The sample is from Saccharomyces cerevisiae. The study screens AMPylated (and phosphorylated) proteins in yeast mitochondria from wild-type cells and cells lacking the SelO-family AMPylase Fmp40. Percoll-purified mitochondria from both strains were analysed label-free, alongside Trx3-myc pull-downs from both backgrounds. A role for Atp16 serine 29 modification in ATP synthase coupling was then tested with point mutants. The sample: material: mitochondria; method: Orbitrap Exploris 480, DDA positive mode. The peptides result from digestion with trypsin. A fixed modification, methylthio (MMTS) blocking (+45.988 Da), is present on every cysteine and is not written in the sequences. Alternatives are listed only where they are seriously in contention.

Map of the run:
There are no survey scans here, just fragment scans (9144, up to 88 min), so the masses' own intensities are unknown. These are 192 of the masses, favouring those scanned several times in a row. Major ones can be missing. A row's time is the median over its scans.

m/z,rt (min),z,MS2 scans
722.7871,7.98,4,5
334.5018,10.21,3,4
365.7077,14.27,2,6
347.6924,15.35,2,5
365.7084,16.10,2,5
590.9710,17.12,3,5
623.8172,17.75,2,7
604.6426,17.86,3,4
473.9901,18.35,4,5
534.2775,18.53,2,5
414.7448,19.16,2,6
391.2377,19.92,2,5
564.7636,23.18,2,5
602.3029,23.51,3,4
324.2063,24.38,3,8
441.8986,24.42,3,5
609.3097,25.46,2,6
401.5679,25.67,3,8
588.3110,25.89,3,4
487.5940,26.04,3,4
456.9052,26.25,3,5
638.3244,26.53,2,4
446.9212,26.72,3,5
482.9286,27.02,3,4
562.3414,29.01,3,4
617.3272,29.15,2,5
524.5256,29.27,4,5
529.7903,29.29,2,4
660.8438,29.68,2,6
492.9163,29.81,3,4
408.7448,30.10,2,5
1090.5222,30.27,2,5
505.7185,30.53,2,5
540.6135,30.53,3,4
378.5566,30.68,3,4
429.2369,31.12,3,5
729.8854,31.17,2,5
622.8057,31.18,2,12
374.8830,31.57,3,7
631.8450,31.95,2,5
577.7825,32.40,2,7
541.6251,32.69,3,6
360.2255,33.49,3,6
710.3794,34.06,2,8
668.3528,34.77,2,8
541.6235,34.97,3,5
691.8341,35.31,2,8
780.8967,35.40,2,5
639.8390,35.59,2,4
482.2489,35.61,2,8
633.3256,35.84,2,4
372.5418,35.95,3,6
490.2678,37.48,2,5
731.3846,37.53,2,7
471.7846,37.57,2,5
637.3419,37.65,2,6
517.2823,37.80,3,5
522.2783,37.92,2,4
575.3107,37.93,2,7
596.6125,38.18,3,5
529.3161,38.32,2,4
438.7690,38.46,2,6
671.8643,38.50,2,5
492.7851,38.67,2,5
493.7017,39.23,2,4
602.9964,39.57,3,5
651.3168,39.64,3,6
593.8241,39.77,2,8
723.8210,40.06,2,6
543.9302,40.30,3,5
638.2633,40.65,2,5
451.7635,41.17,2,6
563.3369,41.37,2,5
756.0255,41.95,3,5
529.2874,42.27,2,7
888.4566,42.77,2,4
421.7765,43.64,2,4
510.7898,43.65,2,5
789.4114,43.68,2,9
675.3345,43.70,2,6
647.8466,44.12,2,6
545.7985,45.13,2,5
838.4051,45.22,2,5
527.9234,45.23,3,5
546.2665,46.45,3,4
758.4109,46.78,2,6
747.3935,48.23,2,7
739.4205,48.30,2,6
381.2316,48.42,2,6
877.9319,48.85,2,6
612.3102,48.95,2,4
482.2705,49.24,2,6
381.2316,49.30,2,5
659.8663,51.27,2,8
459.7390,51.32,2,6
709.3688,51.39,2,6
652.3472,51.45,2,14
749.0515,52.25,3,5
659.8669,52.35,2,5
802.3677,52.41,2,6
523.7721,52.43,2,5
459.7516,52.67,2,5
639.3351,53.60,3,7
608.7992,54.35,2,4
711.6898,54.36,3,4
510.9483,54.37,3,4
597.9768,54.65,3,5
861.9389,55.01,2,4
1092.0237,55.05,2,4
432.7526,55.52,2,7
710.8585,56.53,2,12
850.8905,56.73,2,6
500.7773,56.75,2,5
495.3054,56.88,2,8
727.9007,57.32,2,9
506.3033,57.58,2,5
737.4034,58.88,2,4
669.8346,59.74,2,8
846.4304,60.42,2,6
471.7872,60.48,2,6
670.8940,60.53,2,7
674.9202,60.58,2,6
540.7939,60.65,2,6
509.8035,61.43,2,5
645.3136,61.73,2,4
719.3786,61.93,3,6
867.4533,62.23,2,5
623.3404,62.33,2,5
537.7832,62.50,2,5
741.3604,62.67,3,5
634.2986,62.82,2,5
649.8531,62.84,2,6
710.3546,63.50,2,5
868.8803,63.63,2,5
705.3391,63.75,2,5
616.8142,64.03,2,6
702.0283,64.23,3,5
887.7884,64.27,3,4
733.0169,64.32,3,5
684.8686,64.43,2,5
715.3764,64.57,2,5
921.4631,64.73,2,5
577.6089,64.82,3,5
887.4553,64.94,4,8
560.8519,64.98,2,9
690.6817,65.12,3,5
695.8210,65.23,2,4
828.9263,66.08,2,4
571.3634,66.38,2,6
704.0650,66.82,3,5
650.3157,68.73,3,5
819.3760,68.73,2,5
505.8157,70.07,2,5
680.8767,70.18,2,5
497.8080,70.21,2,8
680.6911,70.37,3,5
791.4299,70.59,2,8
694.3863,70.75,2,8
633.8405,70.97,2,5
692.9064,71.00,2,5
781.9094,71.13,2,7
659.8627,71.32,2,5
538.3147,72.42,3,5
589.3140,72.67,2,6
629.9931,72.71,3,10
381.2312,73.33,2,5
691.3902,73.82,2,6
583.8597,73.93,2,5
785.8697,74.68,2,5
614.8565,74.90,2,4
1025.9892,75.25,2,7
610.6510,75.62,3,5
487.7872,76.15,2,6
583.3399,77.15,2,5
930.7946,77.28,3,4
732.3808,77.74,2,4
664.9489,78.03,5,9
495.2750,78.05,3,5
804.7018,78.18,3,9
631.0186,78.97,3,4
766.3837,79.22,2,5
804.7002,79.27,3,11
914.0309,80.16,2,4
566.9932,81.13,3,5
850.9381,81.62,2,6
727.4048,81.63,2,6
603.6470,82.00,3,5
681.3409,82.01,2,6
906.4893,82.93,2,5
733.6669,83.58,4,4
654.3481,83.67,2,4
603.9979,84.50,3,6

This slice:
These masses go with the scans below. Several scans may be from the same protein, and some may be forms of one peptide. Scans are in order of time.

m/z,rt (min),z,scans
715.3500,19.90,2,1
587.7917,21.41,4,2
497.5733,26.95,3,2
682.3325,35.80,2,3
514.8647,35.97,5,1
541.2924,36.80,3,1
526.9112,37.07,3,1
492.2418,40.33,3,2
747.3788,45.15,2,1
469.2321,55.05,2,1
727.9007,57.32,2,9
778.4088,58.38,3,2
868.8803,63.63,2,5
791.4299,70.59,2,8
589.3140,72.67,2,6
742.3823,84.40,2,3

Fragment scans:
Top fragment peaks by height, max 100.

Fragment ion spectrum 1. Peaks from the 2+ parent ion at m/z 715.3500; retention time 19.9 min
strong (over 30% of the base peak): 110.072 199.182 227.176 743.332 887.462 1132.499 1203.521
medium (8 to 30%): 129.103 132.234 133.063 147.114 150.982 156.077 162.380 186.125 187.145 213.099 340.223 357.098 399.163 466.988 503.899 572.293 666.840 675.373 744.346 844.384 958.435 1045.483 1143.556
Marked peaks: y1 156.077, y2 213.099, y4 399.163, y8 743.332, y9 844.384, y10 958.435, y12 1132.499, y13 1203.521, b2 227.176, a2 199.182, imm. H 110.072
Peptide call: LLASSNTSSVADAGH, 99%
From: Presequence protease, mitochondrial (CYM1, P32898)

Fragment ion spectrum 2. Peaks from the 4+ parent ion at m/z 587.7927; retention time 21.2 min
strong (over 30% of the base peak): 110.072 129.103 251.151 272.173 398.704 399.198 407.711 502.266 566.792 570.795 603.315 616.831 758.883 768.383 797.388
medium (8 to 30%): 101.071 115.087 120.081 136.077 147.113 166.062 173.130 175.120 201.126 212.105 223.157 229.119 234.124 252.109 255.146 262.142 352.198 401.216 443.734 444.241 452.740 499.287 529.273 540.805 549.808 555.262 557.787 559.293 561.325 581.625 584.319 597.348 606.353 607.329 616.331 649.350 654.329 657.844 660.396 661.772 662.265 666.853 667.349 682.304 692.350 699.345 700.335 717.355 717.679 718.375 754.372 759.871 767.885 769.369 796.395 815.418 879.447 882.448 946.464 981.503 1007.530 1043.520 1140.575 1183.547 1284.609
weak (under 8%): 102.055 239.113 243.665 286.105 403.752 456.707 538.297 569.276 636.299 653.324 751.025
Marked peaks: y1 175.120, y2 272.173, y3 401.216, y4 502.266, y5 603.315, y6 717.355, y7²⁺ 407.711, b2 251.151, b3 352.198, b9²⁺ 452.740, b11²⁺ 566.792, b12²⁺ 616.331, b13²⁺ 666.853, b15²⁺ 767.885, y2-NH3 255.146, y6-H2O 699.345, y6-NH3 700.335, y7-H2O 796.395, y7-NH3 797.388, y7-H2O²⁺ 398.704, y7-NH3²⁺ 399.198, y8-NH3²⁺ 456.707, b6-H2O 561.325, b9-H2O²⁺ 443.734, b11-H2O²⁺ 557.787, b12-H2O²⁺ 607.329, b13-H2O²⁺ 657.844, b15-H2O²⁺ 758.883, a2 223.157, int. IS-CO 173.130, int. IS 201.126, int. PN 212.105, int. VE 229.119, imm. E 102.055, imm. H 110.072, b12²⁺+i 616.831, b13²⁺+i 667.349, b15²⁺+i 768.383
Peptide call: LHTGGISTHVEVTSDPNTTEPR, 99%
From: Presequence protease, mitochondrial (CYM1, P32898)

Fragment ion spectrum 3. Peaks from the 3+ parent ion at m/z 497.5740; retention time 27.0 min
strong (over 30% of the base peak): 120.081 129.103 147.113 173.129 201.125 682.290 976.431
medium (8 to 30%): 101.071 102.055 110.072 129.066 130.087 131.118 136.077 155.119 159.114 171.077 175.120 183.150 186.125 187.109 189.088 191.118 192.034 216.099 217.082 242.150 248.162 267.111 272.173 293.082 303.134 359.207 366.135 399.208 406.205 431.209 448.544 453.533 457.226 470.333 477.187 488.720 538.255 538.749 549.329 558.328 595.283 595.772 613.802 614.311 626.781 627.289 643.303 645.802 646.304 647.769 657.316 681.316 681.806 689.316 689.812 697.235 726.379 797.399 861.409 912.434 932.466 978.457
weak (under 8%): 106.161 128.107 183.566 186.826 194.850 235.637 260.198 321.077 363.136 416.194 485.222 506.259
Marked peaks: y1 175.120, y2 272.173, y3 359.207, y5 643.303, y7 861.409, y7²⁺ 431.209, y8 976.431, y8²⁺ 488.720, y9²⁺ 538.255, y10²⁺ 595.283, y11²⁺ 645.802, y12²⁺ 689.316, b2 201.125, y7-CH4SO²⁺ 399.208, y8-CH4SO 912.434, y9-CH4SO²⁺ 506.259, y11-CH4SO²⁺ 613.802, y12-CH4SO²⁺ 657.316, a2 173.129, int. STN 303.134, imm. H 110.072, imm. F 120.081, y11²⁺+i 646.304, y12²⁺+i 689.812
Peptide call: LSTNVDAFM(+15.99)HSPR, 99%
From: Exocyst complex component SEC10 (SEC10, Q06245)

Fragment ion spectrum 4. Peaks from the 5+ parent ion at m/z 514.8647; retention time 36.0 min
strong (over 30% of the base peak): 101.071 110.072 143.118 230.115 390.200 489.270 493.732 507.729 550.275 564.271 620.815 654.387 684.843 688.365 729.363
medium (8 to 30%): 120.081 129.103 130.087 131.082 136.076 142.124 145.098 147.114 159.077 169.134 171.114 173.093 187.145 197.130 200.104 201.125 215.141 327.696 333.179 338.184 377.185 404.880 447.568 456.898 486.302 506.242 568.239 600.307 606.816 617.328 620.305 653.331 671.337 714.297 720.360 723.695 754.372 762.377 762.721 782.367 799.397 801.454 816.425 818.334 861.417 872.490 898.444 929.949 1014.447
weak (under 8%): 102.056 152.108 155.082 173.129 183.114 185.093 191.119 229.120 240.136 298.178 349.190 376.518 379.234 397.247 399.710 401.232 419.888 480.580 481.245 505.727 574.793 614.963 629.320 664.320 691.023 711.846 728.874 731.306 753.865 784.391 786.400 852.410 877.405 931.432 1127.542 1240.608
Marked peaks: y1 147.114, y7 898.444, y9²⁺ 574.793, y13²⁺ 753.865, y15²⁺ 861.417, y16²⁺ 929.949, y16³⁺ 620.305, y17³⁺ 653.331, y18³⁺ 691.023, y19³⁺ 729.363, y20³⁺ 762.377, b2 215.141, y1-H2O 129.103, y1-NH3 130.087, y15-H2O²⁺ 852.410, b2-H2O 197.130, a2 187.145, imm. Q 101.071, imm. E 102.056, imm. H 110.072, y13²⁺+i 754.372
Peptide call: LTAVDLVHSQTGAEHLHIDRDDK, 99%
From: Presequence protease, mitochondrial (CYM1, P32898)

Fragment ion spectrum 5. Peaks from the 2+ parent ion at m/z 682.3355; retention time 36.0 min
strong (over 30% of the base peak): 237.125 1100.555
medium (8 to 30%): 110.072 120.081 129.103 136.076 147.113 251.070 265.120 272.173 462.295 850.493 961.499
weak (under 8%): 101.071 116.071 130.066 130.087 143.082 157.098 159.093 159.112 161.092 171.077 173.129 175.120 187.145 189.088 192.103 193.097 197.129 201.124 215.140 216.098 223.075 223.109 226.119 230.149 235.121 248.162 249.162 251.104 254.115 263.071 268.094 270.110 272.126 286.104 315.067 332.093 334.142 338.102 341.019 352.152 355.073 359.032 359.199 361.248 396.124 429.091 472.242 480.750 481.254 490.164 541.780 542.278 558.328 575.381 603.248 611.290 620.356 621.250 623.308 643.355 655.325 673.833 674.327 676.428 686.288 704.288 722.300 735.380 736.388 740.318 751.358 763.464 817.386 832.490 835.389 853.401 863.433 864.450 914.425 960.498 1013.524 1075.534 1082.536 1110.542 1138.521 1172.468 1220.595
Marked peaks: y1 175.120, y5 620.356, y6 735.380, y7 863.433, y8 960.498, y8²⁺ 480.750, b2 189.088, y8-NH3²⁺ 472.242, b2-H2O 171.077, b3-H2O 272.126, b6-H2O 611.290, a2 161.092, p-NH3²⁺ 673.833, imm. Q 101.071, imm. F 120.081
Peptide call: STTNPQDFANLR, 70%
From: Presequence protease, mitochondrial (CYM1, P32898), if the peptide is right

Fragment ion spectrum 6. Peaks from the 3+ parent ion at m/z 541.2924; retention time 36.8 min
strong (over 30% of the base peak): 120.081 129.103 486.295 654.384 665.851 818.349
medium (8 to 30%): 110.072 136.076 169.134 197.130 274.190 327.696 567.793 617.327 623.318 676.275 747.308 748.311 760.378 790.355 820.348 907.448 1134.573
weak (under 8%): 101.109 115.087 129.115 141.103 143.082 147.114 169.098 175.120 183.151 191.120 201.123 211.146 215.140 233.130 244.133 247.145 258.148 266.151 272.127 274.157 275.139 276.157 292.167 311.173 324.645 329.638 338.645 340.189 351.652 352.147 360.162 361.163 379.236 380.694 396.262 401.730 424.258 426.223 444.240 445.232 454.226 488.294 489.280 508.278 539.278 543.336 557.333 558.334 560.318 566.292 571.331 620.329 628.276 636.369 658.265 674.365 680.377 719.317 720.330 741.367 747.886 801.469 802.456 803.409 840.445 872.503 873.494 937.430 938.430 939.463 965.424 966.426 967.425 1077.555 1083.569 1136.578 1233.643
Marked peaks: y1 175.120, y2 274.190, y4 566.292, y5 623.318, y6 760.378, y6²⁺ 380.694, y7 907.448, y7²⁺ 454.226, y9 1077.555, y9²⁺ 539.278, y10 1134.573, y10²⁺ 567.793, y11 1233.643, y11²⁺ 617.327, y12²⁺ 665.851, y12³⁺ 444.240, b2 292.167, b4 488.294, b2-H2O 274.157, b2-NH3 275.139, a1 101.109, int. PVGG 311.173, int. PVGGI 424.258, int. PVGGIF 571.331, imm. H 110.072, imm. F 120.081, imm. R 129.115, imm. Y 136.076
Peptide call: KYPVGGIFHGYEVR, 90%
From: Presequence protease, mitochondrial (CYM1, P32898)

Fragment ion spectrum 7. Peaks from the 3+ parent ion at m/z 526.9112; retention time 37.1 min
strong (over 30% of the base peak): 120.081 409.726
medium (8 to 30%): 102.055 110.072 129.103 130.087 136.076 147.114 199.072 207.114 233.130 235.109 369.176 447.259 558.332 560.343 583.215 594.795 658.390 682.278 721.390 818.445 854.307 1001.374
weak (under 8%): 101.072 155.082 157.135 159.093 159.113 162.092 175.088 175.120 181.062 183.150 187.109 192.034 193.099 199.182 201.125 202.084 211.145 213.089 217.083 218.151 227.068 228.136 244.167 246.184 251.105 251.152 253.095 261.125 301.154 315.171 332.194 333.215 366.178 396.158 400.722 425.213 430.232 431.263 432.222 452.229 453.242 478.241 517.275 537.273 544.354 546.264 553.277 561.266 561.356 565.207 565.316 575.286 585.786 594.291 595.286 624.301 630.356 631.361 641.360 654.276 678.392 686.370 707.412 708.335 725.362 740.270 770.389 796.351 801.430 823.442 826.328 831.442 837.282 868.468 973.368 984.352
Marked peaks: y1 147.114, y2 246.184, y3 333.215, y4 447.259, y5 560.343, y6 707.412, y9²⁺ 537.273, y10²⁺ 594.291, y1-H2O 129.103, y1-NH3 130.087, y4-NH3 430.232, y10-NH3²⁺ 585.786, b2-H2O 227.068, b6-H2O 740.270, b7-H2O 854.307, b8-H2O 1001.374, a1 102.055, a2 217.083, int. NSV 301.154, imm. H 110.072, imm. F 120.081, y10²⁺+i 594.795
Peptide call: EDFNHDNFINSVK, 99%
From: Exocyst complex component SEC10 (SEC10, Q06245)

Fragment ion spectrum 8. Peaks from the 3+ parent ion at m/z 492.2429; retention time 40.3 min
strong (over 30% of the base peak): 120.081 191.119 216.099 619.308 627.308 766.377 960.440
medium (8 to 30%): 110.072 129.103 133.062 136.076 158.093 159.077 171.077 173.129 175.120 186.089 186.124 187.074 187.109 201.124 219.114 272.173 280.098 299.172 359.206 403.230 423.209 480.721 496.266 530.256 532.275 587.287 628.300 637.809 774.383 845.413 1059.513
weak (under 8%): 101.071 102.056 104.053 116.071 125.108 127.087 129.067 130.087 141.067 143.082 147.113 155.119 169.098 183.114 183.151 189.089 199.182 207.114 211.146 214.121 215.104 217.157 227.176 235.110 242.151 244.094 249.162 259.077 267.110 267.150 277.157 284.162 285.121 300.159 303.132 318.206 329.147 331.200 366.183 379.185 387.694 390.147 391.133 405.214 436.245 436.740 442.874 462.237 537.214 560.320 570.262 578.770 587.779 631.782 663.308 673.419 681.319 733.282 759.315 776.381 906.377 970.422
Against scan 3, the neutral mass is about 15.99 Da lighter. The peaks in common include that scan's b2, y1, y2 and y3. Shifted by that mass, divided by the ion's charge: scan 3's y5 to 627.308, y7 to 845.413, y7²⁺ to 423.209, y8 to 960.440, y8²⁺ to 480.721.
Marked peaks: y1 175.120, y2 272.173, y3 359.206, y4 496.266, y5 627.308, y6 774.383, y6²⁺ 387.694, y7 845.413, y7²⁺ 423.209, y8 960.440, y8²⁺ 480.721, y9 1059.513, y9²⁺ 530.256, y10²⁺ 587.287, y11²⁺ 637.809, y12²⁺ 681.319, b2 201.124, y1-NH3 158.093, y10-NH3²⁺ 578.770, b2-H2O 183.114, b3-H2O 284.162, a2 173.129, int. STN-H2O 285.121, int. STN 303.132, int. NVD 329.147, imm. M 104.053, imm. H 110.072, imm. F 120.081
Peptide call: LSTNVDAFMHSPR, 99%
From: Exocyst complex component SEC10 (SEC10, Q06245)

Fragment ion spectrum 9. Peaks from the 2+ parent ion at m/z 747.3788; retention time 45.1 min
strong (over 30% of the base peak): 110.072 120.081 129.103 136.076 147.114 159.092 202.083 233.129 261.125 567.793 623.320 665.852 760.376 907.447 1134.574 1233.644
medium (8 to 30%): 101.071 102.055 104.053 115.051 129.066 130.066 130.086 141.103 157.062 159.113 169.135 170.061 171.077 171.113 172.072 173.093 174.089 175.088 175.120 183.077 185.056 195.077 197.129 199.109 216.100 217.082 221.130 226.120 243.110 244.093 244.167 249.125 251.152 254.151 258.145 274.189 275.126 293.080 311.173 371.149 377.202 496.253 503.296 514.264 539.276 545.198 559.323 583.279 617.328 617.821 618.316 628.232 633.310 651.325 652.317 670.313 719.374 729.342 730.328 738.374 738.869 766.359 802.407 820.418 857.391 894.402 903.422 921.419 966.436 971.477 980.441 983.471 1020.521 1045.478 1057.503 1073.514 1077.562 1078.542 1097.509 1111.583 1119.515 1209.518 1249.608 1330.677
Relative to scan 6, the neutral mass is about 128.11 Da lighter. Shared peaks include that scan's y7, y9, y9²⁺, y10, y10²⁺, y11, y11²⁺ and y12²⁺.
Marked peaks: y1 175.120, y2 274.189, y5 623.320, y6 760.376, y7 907.447, y8 1020.521, y9 1077.562, y9²⁺ 539.276, y10 1134.574, y10²⁺ 567.793, y11 1233.644, y11²⁺ 617.328, y12²⁺ 665.852, b2 261.125, b2-H2O 243.110, b10-H2O 1073.514, b12-H2O²⁺ 651.325, a2 233.129, p-H2O²⁺ 738.374, p-NH3²⁺ 738.869, int. GG 115.051, int. PV-CO 169.135, int. GI 171.113, int. PV 197.129, int. PVG 254.151, int. PVGG 311.173, imm. E 102.055, imm. H 110.072, imm. F 120.081, imm. Y 136.076
Peptide call: YPVGGIFHGYEVR, 99%
From: Presequence protease, mitochondrial (CYM1, P32898)

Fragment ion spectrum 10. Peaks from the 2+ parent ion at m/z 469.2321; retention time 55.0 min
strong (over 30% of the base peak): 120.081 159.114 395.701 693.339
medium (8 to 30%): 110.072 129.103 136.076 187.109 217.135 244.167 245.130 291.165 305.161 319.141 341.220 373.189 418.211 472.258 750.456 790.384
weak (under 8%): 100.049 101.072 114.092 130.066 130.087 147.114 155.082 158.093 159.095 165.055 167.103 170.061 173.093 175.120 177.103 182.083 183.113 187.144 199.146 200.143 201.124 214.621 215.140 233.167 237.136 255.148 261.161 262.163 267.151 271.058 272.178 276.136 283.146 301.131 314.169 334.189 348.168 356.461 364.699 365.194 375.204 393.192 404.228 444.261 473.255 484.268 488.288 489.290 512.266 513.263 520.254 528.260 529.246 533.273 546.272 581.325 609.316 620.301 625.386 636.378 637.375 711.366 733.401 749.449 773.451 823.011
Marked peaks: y1 182.083, y2 319.141, y3 418.211, y4 546.272, y5 693.339, y6 790.384, y6²⁺ 395.701, b2 245.130, b4 520.254, y2-H2O 301.131, y4-H2O 528.260, y4-NH3 529.246, a2 217.135, int. VH 237.136, int. FQ 276.136, int. QVH 365.194, int. PFQ 373.189, int. FQV 375.204, int. PFQV 472.258, int. FQVH 512.266, int. PFQVH 609.316, imm. Q 101.072, imm. H 110.072, imm. F 120.081, imm. Y 136.076
Peptide call: FPFQVHY, 99%
From: Presequence protease, mitochondrial (CYM1, P32898)

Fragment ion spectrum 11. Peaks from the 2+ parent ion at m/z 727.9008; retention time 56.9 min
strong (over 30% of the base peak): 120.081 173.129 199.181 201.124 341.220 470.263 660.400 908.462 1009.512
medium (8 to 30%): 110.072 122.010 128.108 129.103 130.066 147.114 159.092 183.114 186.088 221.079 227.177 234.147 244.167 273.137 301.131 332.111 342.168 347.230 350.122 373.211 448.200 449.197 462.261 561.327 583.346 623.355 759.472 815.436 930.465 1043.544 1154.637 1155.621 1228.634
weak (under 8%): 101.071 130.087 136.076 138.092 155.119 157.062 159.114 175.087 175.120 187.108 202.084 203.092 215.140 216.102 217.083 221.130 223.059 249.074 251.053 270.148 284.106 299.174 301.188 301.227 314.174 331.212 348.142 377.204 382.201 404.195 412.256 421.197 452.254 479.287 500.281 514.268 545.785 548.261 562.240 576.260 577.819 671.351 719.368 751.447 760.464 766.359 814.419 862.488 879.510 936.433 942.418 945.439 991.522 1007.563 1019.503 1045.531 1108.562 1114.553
Marked peaks: y1 147.114, y3 373.211, y4 470.263, y5 583.346, y7 815.436, y8 930.465, y9 1043.544, y11 1228.634, y12²⁺ 671.351, b2 227.177, b4 412.256, y1-H2O 129.103, y1-NH3 130.087, y4-H2O 452.254, a2 199.181, imm. Q 101.071
Peptide call: LLGQIDTMLPPEK, 99%
From: Presequence protease, mitochondrial (CYM1, P32898)

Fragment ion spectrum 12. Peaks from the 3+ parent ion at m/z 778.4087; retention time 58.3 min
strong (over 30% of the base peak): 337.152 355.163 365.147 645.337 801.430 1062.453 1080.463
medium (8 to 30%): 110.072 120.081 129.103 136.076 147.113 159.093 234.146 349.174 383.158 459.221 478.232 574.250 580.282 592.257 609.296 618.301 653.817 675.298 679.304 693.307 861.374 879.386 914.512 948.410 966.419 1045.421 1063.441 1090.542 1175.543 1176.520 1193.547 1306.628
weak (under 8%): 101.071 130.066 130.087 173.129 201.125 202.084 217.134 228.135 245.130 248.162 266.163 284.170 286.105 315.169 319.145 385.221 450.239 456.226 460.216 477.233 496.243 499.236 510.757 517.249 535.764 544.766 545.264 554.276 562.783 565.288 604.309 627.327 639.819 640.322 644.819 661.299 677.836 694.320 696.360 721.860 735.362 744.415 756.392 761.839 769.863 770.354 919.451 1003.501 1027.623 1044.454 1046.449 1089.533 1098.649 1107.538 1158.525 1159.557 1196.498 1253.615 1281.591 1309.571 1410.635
Marked peaks: y1 147.113, y2 284.170, y3 385.221, y5 645.337, y6 744.415, y7 801.430, y8 914.512, y10 1098.649, b2 245.130, b6 756.392, b7 919.451, b8²⁺ 510.757, b9 1107.538, b9²⁺ 554.276, b10²⁺ 618.301, b11 1306.628, b11²⁺ 653.817, y1-H2O 129.103, y1-NH3 130.087, y2-H2O 266.163, y5-H2O 627.327, b9-H2O 1089.533, b9-H2O²⁺ 545.264, b10-H2O²⁺ 609.296, b11-H2O²⁺ 644.819, a2 217.134, int. PYTH 499.236, imm. Q 101.071, imm. H 110.072, imm. F 120.081, imm. Y 136.076
Peptide call: FPFQVHYTSQALLGVPYTHK, 99%
From: Presequence protease, mitochondrial (CYM1, P32898)

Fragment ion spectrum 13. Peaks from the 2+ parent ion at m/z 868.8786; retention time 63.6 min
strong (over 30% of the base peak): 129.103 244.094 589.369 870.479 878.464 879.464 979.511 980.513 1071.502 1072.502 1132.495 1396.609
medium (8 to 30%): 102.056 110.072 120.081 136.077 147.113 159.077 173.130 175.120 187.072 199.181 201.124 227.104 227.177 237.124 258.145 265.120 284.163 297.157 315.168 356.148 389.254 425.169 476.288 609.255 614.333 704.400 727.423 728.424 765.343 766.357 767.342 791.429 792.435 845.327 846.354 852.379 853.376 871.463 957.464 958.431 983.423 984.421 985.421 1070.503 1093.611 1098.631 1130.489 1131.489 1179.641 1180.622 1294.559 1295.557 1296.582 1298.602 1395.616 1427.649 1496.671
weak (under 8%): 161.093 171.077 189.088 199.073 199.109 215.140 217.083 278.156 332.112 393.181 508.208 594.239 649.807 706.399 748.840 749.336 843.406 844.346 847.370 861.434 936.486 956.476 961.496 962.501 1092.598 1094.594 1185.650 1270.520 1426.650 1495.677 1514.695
Marked peaks: y1 147.113, y2 278.156, y3 393.181, y4 508.208, y5 609.255, y7 765.343, y8 852.379, y9 983.423, y10 1130.489, b2 187.072, b3 244.094, y1-H2O 129.103, y14-NH3²⁺ 767.342, a2 159.077, imm. E 102.056, imm. F 120.081, imm. Y 136.077
Peptide call: GEGVTYFMSGVTDDMK, 90%
From: Presequence protease, mitochondrial (CYM1, P32898)

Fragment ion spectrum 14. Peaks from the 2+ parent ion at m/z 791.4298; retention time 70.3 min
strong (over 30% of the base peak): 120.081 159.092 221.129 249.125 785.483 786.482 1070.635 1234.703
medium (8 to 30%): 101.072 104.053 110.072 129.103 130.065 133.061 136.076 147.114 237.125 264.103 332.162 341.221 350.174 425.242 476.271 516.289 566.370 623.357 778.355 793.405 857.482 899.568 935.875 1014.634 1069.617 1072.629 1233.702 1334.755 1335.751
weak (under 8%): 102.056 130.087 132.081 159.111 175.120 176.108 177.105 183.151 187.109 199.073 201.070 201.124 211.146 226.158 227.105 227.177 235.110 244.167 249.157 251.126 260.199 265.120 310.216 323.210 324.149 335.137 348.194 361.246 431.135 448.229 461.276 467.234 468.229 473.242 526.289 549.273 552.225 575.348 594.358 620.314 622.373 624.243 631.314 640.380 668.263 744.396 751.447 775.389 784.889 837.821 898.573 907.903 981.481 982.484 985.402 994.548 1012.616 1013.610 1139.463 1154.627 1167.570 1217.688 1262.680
Marked peaks: y1 147.114, y2 260.199, y3 361.246, y4 476.271, y5 575.348, y7 785.483, y8 898.573, y9 1012.616, y10 1069.617, b2 249.125, b3 350.174, y1-H2O 129.103, y1-NH3 130.087, b3-H2O 332.162, a2 221.129, int. PLV 310.216, int. YGN 335.137, int. PLVD 425.242, int. PLVDT 526.289, imm. F 120.081, imm. Y 136.076
Peptide call: TFTYGNLPLVDTLK, 99%
From: Presequence protease, mitochondrial (CYM1, P32898)

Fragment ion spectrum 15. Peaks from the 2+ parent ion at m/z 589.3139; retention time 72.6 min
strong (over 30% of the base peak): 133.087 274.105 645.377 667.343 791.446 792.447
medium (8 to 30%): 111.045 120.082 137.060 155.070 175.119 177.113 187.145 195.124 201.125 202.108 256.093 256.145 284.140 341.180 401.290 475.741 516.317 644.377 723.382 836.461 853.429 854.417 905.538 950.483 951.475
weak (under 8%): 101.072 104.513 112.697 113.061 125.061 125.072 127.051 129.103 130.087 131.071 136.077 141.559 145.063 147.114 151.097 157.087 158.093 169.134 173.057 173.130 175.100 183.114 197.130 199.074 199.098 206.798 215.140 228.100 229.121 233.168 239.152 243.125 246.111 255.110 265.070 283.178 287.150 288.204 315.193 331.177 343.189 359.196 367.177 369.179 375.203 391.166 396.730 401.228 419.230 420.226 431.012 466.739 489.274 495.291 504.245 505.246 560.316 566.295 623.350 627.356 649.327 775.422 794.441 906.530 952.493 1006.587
Marked peaks: y1 175.119, y2 288.204, y3 401.290, y4 516.317, y5 644.377, y6 791.446, b2 173.057, b3 274.105, y1-NH3 158.093, b3-H2O 256.093, b4-H2O 369.179, a2 145.063, a3 246.111, int. FQD 391.166, int. LFQD 504.245, imm. Q 101.072, imm. F 120.082
Peptide call: GDTLFQDLIR, 99%
From: Presequence protease, mitochondrial (CYM1, P32898)

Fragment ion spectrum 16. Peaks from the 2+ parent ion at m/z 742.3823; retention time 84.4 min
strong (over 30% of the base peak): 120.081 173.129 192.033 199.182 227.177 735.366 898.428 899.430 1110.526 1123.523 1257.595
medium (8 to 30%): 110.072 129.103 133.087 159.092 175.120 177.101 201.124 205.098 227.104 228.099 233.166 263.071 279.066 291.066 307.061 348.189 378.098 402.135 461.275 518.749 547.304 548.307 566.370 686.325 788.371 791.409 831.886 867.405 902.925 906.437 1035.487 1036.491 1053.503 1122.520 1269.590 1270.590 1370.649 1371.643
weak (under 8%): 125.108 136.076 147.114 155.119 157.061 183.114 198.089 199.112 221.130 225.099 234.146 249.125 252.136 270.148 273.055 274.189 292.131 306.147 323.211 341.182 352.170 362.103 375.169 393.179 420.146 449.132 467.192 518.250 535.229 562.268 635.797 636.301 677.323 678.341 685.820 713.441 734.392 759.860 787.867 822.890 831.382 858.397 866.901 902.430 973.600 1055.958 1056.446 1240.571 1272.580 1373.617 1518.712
Marked peaks: y1 147.114, y2 234.146, y3 348.189, y4 461.275, y5 548.307, y6 734.392, y7 791.409, y8 906.437, y9 1053.503, y10 1110.526, y11 1257.595, b2 227.177, y1-H2O 129.103, y9-H2O 1035.487, y9-H2O²⁺ 518.250, y11-NH3 1240.571, a2 199.182, int. FGF 352.170, int. FGFD 467.192, imm. F 120.081, imm. W 159.092
Peptide call: LIFGFDGWSLNSK, 99%
From: Presequence protease, mitochondrial (CYM1, P32898)

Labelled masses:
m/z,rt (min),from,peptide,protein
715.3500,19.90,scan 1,LLASSNTSSVADAGH,CYM1
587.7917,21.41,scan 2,LHTGGISTHVEVTSDPNTTEPR,CYM1
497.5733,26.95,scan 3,LSTNVDAFM(+15.99)HSPR,SEC10
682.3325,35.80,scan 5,STTNPQDFANLR (uncertain),"CYM1, if the peptide is right"
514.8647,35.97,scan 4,LTAVDLVHSQTGAEHLHIDRDDK,CYM1
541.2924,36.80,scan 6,KYPVGGIFHGYEVR,CYM1
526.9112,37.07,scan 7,EDFNHDNFINSVK,SEC10
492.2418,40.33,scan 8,LSTNVDAFMHSPR,SEC10
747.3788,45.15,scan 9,YPVGGIFHGYEVR,CYM1
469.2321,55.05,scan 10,FPFQVHY,CYM1
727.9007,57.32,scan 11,LLGQIDTMLPPEK,CYM1
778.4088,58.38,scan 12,FPFQVHYTSQALLGVPYTHK,CYM1
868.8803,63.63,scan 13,GEGVTYFMSGVTDDMK,CYM1
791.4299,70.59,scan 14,TFTYGNLPLVDTLK,CYM1
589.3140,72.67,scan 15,GDTLFQDLIR,CYM1
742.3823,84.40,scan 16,LIFGFDGWSLNSK,CYM1

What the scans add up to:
- Scans 1, 2, 4, 6, 9, 10, 11, 12, 13, 14, 15 and 16: 12 peptides of Presequence protease, mitochondrial (CYM1, P32898). These scans cover residues 19-32, 42-64, 242-255, 287-299, 457-466, 612-646, 676-690, 809-828 and 923-938 of its 989 residues. Scan 5 may belong here too.
- Scans 3, 7 and 8: 2 peptides of Exocyst complex component SEC10 (SEC10, Q06245). These scans cover residues 475-487 and 855-867 of its 871 residues.